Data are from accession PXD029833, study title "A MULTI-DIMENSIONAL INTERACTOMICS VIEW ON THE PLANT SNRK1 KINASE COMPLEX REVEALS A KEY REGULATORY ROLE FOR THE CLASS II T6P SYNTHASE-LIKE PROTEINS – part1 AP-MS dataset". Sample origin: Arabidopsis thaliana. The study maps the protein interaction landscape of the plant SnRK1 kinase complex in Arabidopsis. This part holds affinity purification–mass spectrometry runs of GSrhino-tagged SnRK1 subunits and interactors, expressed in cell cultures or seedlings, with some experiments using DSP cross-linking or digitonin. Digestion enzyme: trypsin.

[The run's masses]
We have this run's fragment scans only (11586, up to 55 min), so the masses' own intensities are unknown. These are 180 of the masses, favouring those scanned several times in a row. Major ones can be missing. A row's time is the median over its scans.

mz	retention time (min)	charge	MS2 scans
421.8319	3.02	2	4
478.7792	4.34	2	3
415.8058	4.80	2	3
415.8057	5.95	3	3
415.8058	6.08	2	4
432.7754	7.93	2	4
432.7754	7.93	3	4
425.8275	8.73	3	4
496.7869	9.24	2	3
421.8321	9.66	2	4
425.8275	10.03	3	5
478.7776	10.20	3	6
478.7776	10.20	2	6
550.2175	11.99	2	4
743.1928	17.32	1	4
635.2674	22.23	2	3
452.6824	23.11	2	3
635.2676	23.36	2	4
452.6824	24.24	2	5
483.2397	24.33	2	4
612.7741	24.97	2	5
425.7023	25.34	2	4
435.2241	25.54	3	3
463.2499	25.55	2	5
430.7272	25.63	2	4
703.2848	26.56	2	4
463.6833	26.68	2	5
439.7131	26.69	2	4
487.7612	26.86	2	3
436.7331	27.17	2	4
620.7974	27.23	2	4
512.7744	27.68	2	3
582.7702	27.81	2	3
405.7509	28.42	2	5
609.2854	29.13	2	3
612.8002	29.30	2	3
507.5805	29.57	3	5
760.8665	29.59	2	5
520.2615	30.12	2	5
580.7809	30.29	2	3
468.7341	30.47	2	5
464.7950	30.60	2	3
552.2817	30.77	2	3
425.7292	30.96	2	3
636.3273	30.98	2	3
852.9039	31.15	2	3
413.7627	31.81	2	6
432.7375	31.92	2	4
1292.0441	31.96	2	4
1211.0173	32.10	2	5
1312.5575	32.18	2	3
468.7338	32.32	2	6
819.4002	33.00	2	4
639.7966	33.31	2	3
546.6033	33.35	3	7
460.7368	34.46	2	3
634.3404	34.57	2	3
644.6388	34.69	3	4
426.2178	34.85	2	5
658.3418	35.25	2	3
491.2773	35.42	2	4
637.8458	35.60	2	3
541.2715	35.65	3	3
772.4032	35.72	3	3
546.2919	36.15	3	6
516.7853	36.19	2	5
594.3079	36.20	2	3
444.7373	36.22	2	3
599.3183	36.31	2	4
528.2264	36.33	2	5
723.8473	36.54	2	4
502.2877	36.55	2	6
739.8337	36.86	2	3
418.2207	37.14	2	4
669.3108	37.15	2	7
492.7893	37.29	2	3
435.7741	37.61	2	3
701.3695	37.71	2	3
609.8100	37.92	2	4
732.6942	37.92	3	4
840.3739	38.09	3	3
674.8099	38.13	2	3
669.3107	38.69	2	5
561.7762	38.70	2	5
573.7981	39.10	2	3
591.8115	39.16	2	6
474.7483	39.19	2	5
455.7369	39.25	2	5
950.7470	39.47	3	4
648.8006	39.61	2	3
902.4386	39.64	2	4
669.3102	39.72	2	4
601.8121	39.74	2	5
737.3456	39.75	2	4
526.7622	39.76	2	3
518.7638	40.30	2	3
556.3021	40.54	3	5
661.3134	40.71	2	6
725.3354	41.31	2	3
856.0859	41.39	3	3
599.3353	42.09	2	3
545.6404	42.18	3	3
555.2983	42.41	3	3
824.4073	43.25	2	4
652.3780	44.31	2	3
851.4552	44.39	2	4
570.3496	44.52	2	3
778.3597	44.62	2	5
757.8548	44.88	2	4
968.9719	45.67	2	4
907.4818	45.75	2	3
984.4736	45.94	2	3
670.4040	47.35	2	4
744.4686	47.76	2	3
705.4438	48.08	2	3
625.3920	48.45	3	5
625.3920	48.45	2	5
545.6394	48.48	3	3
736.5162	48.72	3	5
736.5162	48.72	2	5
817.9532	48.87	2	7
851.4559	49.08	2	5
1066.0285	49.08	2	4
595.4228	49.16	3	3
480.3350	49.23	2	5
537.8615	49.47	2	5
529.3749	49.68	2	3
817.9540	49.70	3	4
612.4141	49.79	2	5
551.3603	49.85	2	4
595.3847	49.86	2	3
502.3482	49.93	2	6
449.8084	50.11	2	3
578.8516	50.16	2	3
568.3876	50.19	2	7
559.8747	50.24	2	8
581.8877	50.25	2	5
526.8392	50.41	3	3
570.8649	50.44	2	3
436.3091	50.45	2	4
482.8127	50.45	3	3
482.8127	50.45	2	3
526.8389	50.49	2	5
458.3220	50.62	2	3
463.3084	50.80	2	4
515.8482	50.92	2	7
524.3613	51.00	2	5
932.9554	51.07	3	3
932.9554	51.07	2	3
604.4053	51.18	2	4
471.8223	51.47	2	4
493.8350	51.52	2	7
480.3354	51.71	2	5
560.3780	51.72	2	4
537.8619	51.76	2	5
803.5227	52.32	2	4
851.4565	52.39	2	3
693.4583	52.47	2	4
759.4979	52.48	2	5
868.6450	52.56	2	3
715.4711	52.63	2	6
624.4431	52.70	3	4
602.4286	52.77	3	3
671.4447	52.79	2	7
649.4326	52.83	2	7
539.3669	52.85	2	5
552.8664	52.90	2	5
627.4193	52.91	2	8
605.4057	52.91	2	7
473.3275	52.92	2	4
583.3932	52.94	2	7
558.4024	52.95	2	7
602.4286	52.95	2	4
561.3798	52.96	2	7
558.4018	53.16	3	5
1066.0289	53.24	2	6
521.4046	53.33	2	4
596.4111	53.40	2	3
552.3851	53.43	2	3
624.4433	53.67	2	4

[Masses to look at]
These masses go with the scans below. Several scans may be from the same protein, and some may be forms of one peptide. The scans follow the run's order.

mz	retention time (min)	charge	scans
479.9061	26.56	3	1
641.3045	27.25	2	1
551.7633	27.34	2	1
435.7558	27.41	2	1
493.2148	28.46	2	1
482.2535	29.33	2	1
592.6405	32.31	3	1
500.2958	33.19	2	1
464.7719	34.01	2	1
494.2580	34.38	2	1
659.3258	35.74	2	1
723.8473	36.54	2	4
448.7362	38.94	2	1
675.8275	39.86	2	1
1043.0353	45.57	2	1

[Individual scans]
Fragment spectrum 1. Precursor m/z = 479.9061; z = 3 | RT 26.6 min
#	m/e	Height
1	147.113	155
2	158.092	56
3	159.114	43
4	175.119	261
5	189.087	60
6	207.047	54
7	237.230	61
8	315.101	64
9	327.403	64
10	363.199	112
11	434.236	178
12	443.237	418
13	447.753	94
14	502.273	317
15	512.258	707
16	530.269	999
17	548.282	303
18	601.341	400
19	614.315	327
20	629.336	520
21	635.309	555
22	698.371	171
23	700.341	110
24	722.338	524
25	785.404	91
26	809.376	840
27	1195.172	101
Proposed peptides:
1. RGSAASVSSSNATSR [firm]
Identified fragments:
y1	175.119
y3	363.199
y4	434.236
y5	548.282
y6	635.309
y7	722.338
y8	809.376
b5	443.237
b6	530.269
b7	629.336
y1-NH3	158.092
b6-H2O	512.258
a6	502.273
a7	601.341
internal TS	189.087

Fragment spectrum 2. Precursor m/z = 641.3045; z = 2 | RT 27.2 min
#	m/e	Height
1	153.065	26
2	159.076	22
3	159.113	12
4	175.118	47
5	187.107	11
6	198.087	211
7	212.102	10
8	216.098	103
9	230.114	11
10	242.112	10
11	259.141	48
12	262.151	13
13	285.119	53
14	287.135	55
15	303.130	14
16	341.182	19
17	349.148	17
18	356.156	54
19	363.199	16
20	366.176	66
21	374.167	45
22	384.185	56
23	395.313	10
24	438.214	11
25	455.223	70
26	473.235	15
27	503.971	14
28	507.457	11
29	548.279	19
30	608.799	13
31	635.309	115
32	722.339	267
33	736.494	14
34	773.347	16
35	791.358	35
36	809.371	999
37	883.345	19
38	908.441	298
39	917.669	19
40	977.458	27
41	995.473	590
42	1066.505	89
Against scan 1, this peptide measures about 156.10 Da lighter. The peaks in common include scan 1's y1, y3, y5, y6, y7 and y8. Shifted by that mass: that scan's b5 to 287.135 (b4 here), b6 to 374.167 (b5 here), b7 to 473.235 (b6 here).
Proposed peptides:
1. GSAASVSSSNATSR [firm]
Identified fragments:
y1	175.118
y2	262.151
y3	363.199
y5	548.279
y6	635.309
y7	722.339
y8	809.371
y9	908.441
y10	995.473
y11	1066.505
b3	216.098
b4	287.135
b5	374.167
b6	473.235
y8-H2O	791.358
y10-H2O	977.458
b3-H2O	198.087
b5-H2O	356.156
b6-H2O	455.223
a4	259.141
internal SA	159.076
internal SV-CO	159.113
internal SV	187.107
internal SAA-H2O	212.102
internal SAA	230.114

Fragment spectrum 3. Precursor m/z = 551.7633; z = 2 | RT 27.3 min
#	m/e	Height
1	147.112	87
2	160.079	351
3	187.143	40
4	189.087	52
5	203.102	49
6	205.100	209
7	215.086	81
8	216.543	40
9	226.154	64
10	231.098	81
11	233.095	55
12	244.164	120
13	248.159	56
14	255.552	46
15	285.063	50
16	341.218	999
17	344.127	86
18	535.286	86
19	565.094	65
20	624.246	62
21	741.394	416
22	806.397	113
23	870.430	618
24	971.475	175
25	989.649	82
Proposed peptides:
1. MTESGQQPPK [firm]
Identified fragments:
y1	147.112
y2	244.164
y3	341.218
y7	741.394
y8	870.430
y9	971.475
b2	233.095
y2-H2O	226.154
b2-H2O	215.086
b3-H2O	344.127
a2	205.100
internal TE-CO	203.102
internal TE	231.098

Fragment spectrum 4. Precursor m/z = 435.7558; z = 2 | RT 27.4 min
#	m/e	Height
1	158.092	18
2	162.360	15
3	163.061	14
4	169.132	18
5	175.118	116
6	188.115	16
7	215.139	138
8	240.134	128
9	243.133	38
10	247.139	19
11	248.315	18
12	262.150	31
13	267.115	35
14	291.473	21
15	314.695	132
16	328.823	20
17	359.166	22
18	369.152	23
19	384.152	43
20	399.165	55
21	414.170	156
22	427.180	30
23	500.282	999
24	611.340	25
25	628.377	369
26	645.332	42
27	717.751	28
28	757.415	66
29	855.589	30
Proposed peptides:
1. LEKPVER [firm]
Identified fragments:
y1	175.118
y4	500.282
y5	628.377
y5²⁺	314.695
y6	757.415
b2	243.133
y1-NH3	158.092
a2	215.139

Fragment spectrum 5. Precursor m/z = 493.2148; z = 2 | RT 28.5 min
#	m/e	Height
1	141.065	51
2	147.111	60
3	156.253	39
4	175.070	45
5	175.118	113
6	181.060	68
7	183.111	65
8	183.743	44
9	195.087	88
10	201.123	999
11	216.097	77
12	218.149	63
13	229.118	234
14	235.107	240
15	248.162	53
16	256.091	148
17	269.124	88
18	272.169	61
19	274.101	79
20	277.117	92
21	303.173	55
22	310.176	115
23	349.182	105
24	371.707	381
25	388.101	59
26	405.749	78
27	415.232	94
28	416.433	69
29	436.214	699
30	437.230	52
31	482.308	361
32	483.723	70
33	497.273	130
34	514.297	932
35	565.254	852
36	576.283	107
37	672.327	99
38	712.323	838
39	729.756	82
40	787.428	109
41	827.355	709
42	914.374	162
Proposed peptides:
1. ASDFESSSR [firm]
Identified fragments:
y1	175.118
y3	349.182
y4	436.214
y5	565.254
y6	712.323
y7	827.355
y8	914.374
b3	274.101
b2-H2O	141.065
b3-H2O	256.091
internal SS	175.070
internal FE	277.117

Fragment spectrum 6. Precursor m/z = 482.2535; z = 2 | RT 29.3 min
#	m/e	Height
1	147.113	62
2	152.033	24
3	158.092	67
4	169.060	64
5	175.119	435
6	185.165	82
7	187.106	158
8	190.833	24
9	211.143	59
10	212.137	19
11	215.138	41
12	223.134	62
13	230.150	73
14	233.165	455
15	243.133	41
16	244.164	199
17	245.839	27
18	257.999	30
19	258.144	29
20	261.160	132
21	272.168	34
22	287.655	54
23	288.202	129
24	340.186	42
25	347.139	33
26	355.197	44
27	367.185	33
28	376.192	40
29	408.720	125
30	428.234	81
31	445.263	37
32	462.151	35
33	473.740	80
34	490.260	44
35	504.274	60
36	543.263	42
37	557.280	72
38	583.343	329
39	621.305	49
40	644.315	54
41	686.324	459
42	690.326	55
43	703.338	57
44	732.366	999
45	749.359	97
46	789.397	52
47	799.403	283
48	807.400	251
Proposed peptides:
1. FIDHYLR [speculative]
Identified fragments:
y1	175.119
y2	288.202
y6²⁺	408.720
b2	261.160
b3	376.192
b6	789.397
y1-NH3	158.092
y5-NH3	686.324
y6-NH3	799.403
a2	233.165
precursor-NH3²⁺	473.740

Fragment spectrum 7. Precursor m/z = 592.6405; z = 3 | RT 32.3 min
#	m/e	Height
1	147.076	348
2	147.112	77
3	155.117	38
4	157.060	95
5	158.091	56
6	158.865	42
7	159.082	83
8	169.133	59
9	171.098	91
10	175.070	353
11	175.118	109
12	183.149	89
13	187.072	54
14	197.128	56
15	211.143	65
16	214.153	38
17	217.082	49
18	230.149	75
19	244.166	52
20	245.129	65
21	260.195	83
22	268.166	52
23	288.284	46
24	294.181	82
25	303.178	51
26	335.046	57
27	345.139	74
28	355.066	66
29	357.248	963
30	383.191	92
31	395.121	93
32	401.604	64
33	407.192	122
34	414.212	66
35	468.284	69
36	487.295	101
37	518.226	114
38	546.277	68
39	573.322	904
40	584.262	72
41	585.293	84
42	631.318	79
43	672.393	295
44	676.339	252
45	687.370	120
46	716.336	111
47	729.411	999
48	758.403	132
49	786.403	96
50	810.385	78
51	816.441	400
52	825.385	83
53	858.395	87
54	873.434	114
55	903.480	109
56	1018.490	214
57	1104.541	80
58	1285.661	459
Proposed peptides:
1. SSSTKPVADSSGVSEPLK [firm]
Identified fragments:
y1	147.112
y2	260.195
y3	357.248
y5	573.322
y6	672.393
y7	729.411
y8	816.441
y9	903.480
y10	1018.490
y13	1285.661
b2	175.070
b7	687.370
b8	758.403
b9	873.434
y4-H2O	468.284
b2-H2O	157.060
b4-H2O	345.139
a2	147.076
internal PV-CO	169.133
internal PL-CO	183.149
internal AD	187.072
internal PV	197.128
internal PL	211.143
internal SE	217.082
internal TK	230.149
internal PVA	268.166
internal PVAD	383.191

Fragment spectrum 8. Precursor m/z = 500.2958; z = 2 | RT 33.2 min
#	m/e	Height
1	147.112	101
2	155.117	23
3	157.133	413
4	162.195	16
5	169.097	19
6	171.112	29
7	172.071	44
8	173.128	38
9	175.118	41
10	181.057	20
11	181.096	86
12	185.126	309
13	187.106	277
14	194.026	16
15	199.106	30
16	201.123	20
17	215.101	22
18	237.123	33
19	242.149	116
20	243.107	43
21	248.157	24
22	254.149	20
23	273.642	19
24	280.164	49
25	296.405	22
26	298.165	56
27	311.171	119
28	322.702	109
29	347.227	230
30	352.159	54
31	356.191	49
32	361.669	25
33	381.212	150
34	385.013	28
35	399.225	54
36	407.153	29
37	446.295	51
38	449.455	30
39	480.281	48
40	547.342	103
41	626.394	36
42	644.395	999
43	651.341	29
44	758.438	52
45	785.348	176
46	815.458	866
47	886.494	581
Proposed peptides:
1. LAGNPTVTVK [firm]
Identified fragments:
y1	147.112
y3	347.227
y4	446.295
y5	547.342
y6	644.395
y6²⁺	322.702
y7	758.438
y8	815.458
y9	886.494
b2	185.126
b3	242.149
b4	356.191
y8-H2O²⁺	399.225
a2	157.133
internal PT-CO	171.112
internal GN	172.071
internal TV-CO	173.128
internal PT-H2O	181.096
internal PT	199.106
internal TV	201.123
internal AGN	243.107

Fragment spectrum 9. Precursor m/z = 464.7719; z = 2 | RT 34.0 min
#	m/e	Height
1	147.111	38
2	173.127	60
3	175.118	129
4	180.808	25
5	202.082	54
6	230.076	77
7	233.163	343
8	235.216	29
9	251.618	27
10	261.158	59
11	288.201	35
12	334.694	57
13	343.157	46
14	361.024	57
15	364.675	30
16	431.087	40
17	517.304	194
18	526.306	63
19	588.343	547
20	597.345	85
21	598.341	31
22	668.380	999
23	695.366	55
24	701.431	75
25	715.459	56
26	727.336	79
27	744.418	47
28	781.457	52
Proposed peptides:
1. FIAATHLR [firm]
Identified fragments:
y1	175.118
y2	288.201
y4	526.306
y5	597.345
y6	668.380
y6²⁺	334.694
y7	781.457
b2	261.158
a2	233.163

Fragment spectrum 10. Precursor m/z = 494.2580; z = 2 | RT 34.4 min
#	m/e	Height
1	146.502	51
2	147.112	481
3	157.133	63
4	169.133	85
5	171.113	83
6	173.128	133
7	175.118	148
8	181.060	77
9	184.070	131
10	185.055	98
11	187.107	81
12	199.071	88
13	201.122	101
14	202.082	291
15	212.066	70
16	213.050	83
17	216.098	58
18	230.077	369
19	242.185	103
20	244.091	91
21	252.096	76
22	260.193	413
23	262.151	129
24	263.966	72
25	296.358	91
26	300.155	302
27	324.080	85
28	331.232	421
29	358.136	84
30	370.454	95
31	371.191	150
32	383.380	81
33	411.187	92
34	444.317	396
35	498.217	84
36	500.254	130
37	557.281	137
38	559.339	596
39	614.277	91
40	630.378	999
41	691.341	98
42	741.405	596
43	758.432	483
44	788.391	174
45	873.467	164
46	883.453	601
Proposed peptides:
1. NDQADLALK [firm]
Identified fragments:
y1	147.112
y2	260.193
y3	331.232
y4	444.317
y5	559.339
y6	630.378
y7	758.432
y8	873.467
b2	230.077
b3	358.136
y2-H2O	242.185
y7-NH3	741.405
b2-H2O	212.066
b2-NH3	213.050
a2	202.082
internal DQ-CO	216.098
internal DQ	244.091
internal ADL	300.155
internal ADLA	371.191

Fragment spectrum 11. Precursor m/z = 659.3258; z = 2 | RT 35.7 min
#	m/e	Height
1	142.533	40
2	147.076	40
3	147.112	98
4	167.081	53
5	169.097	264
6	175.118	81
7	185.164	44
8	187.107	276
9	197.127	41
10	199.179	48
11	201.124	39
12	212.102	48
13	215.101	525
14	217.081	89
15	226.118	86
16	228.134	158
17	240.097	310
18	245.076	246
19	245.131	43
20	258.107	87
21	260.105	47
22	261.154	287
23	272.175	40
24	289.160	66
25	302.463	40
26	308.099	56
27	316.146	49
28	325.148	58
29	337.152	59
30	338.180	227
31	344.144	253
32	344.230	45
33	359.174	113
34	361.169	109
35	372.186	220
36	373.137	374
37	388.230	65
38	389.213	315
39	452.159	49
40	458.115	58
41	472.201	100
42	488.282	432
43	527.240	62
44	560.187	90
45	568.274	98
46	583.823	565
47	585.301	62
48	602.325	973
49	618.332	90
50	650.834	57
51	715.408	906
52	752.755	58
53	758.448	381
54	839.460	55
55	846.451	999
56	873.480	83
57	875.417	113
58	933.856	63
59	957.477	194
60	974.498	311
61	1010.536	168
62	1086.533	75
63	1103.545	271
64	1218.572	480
Proposed peptides:
1. VDEQMINVQNK [tentative]
2. VDEQMLNVQNK [tentative]
The I/L forms fit the peaks equally well.
Identified fragments, taking the likeliest candidate:
y1	147.112
y2	261.154
y3	389.213
y4	488.282
y5	602.325
y6	715.408
y7	846.451
y8	974.498
y9	1103.545
y10	1218.572
b2	215.101
b3	344.144
b4	472.201
y3-NH3	372.186
y5-NH3	585.301
y8-NH3	957.477
y9-NH3	1086.533
a2	187.107
a3	316.146
internal DE-CO	217.081
internal IN	228.134
internal EQ-H2O	240.097
internal DE	245.076
internal MI	245.131
internal EQ	258.107
internal QM	260.105
internal MIN	359.174
internal DEQ	373.137

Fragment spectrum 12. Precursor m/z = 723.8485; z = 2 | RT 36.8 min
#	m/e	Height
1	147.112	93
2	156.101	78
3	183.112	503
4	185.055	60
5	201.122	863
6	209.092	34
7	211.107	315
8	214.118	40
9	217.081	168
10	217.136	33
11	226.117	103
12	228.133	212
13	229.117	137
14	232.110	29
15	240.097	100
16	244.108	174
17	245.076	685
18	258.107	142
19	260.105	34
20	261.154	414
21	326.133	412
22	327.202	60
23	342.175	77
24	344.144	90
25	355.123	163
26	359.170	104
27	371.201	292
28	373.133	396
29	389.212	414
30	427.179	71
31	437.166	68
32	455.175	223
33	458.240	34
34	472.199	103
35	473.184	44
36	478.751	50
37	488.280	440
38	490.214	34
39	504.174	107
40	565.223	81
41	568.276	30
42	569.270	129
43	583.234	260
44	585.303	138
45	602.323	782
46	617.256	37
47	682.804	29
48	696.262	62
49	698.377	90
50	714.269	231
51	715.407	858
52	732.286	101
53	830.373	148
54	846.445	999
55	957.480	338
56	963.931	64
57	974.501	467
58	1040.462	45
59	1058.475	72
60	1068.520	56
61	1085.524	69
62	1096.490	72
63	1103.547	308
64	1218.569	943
Proposed peptides:
1. EVDEQMINVQNK [tentative]
2. EVDEQMLNVQNK [tentative]
The I/L forms fit the peaks equally well.
Identified fragments, taking the likeliest candidate:
y1	147.112
y2	261.154
y3	389.212
y4	488.280
y5	602.323
y6	715.407
y7	846.445
y8	974.501
y9	1103.547
y10	1218.569
b2	229.117
b3	344.144
b4	473.184
b6	732.286
b9	1058.475
y3-H2O	371.201
y6-NH3	698.377
y8-NH3	957.480
b2-H2O	211.107
b3-H2O	326.133
b4-H2O	455.175
b5-H2O	583.234
b6-H2O	714.269
b9-H2O	1040.462
a2	201.122
internal NV	214.118
internal DE-CO	217.081
internal IN	228.133
internal QM-CO	232.110
internal EQ-H2O	240.097
internal DE	245.076
internal EQ	258.107
internal QM	260.105
internal INV	327.202
internal NVQ	342.175
internal DEQ-H2O	355.123
internal MIN	359.170
internal DEQ	373.133
internal MINV	458.240
internal VDEQ	472.199
internal DEQM	504.174

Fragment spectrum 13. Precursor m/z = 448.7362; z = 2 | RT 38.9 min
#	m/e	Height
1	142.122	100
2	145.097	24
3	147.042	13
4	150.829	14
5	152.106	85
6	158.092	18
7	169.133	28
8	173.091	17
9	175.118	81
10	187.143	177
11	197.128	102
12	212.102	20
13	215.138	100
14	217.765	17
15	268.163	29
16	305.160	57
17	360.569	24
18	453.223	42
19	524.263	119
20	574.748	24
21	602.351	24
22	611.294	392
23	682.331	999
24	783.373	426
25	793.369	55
Proposed peptides:
1. LTASAMFR [firm]
Identified fragments:
y1	175.118
y3	453.223
y4	524.263
y5	611.294
y6	682.331
y7	783.373
b2	215.138
y1-NH3	158.092
y2-NH3	305.160
b2-H2O	197.128
b3-H2O	268.163
a2	187.143
internal TA-CO	145.097
internal TA	173.091

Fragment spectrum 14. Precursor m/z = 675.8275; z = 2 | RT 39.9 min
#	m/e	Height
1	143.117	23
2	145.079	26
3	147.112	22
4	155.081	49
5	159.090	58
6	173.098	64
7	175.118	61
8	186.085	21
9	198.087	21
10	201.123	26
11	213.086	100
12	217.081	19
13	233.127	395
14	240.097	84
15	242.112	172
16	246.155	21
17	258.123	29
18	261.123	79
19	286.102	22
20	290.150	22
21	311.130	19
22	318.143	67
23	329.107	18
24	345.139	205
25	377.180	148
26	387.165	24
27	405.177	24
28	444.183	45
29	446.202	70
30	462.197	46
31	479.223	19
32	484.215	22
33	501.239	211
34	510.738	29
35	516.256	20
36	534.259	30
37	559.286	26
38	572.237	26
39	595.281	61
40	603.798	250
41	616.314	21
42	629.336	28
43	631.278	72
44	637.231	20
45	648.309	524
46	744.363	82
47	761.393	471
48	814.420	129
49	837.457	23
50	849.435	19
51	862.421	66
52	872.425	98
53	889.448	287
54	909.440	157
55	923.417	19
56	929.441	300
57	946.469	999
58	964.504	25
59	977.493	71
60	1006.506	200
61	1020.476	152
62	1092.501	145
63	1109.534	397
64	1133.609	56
Proposed peptides:
1. SGPYGQIFRPDN [firm]
Identified fragments:
y3	345.139
y4	501.239
y5	648.309
y6	761.393
y7	889.448
y8	946.469
y9	1109.534
y10²⁺	603.798
b3	242.112
b4	405.177
b5	462.197
b9	1006.506
y4-NH3	484.215
y5-NH3	631.278
y6-NH3	744.363
y7-NH3	872.425
y8-NH3	929.441
y9-NH3	1092.501
y10-NH3²⁺	595.281
b4-H2O	387.165
b5-H2O	444.183
b6-H2O	572.237
a4	377.180
internal GP	155.081
internal GQ	186.085
internal PD	213.086
internal PY-CO	233.127
internal PY	261.123
internal GPY	318.143
internal PYGQ	446.202
internal FRPD	516.256
internal PYGQI	559.286

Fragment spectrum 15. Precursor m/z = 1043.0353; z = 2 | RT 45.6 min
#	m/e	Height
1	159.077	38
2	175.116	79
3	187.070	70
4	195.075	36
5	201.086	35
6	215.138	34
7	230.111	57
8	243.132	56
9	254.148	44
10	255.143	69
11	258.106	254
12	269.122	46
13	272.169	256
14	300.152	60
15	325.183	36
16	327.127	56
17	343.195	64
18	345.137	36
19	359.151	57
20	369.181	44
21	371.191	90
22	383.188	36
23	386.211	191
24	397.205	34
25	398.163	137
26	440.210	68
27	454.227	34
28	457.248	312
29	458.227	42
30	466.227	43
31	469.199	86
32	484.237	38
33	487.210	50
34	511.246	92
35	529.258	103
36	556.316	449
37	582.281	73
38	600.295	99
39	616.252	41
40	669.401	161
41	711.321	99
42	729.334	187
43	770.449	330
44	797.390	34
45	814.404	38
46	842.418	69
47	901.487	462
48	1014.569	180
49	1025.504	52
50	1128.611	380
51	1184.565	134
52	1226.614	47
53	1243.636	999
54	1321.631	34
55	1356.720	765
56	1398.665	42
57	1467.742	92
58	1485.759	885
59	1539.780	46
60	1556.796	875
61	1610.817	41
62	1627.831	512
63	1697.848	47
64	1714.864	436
Proposed peptides:
1. AGELSAAEIDNLMTIVANPR [firm]
Identified fragments:
y1	175.116
y2	272.169
y3	386.211
y4	457.248
y5	556.316
y6	669.401
y7	770.449
y8	901.487
y9	1014.569
y10	1128.611
y11	1243.636
y12	1356.720
y13	1485.759
y14	1556.796
y15	1627.831
y16	1714.864
b3	258.106
b4	371.191
b6	529.258
b7	600.295
b8	729.334
b9	842.418
b12	1184.565
y2-NH3	255.143
y3-NH3	369.181
y11-NH3	1226.614
y13-H2O	1467.742
y14-NH3	1539.780
y16-NH3	1697.848
b5-H2O	440.210
b6-H2O	511.246
b7-H2O	582.281
b8-H2O	711.321
a3	230.111
a4	343.195
internal SA	159.077
internal GE	187.070
internal AE	201.086
internal TI	215.138
internal EL	243.132
internal GEL	300.152
internal SAAE	359.151

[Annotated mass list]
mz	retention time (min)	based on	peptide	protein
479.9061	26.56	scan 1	RGSAASVSSSNATSR	ELP1
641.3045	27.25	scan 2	GSAASVSSSNATSR	ELP1
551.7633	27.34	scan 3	MTESGQQPPK	hypothetical protein (A0A7G2EYF9)
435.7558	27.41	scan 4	LEKPVER	hypothetical protein (A0A7G2E7Z7)
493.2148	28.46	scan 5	ASDFESSSR	hypothetical protein (A0A7G2EYF9)
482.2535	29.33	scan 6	FIDHYLR (only a guess)	-
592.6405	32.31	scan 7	SSSTKPVADSSGVSEPLK	hypothetical protein (A0A7G2E7Z7)
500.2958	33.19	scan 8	LAGNPTVTVK	Adenylyl cyclase (Q1JPP0)
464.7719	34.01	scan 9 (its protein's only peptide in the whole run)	FIAATHLR	Protein BONZAI 1 (A0A5S9YGD6) (rests on one peptide)
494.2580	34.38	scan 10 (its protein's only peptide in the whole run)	NDQADLALK	At4g01990 (rests on one peptide)
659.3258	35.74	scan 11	VDEQMINVQNK (I or L uncertain)	TUBB7 (or a close relative)
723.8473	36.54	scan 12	EVDEQMINVQNK (I or L uncertain)	TUBB7 (or a close relative)
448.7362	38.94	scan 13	LTASAMFR	TUBB7 (or a close relative)
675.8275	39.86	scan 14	SGPYGQIFRPDN	TUBB7 (or a close relative)
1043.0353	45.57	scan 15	AGELSAAEIDNLMTIVANPR	RPS18A

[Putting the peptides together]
- Scans 1 and 2: 2 peptides of Elongator complex protein 1 (ELP1, Q9FNA4). These scans cover residues 1184-1198 of its 1319 residues.
- Scans 3 and 5: 2 peptides of hypothetical protein (AT9943_LOCUS15160, A0A7G2EYF9). These scans cover residues 5-13 and 284-293 of its 931 residues.
- Scans 4 and 7: 2 peptides of hypothetical protein (AT9943_LOCUS7311, A0A7G2E7Z7). These scans cover residues 1136-1142 and 1517-1534 of its 2347 residues.
- Scans 11, 12, 13 and 14: 4 peptides of Tubulin beta-7 chain (TUBB7, P29515). These scans cover residues 78-89, 311-318 and 325-336 of its 449 residues. Each could also come from a close relative.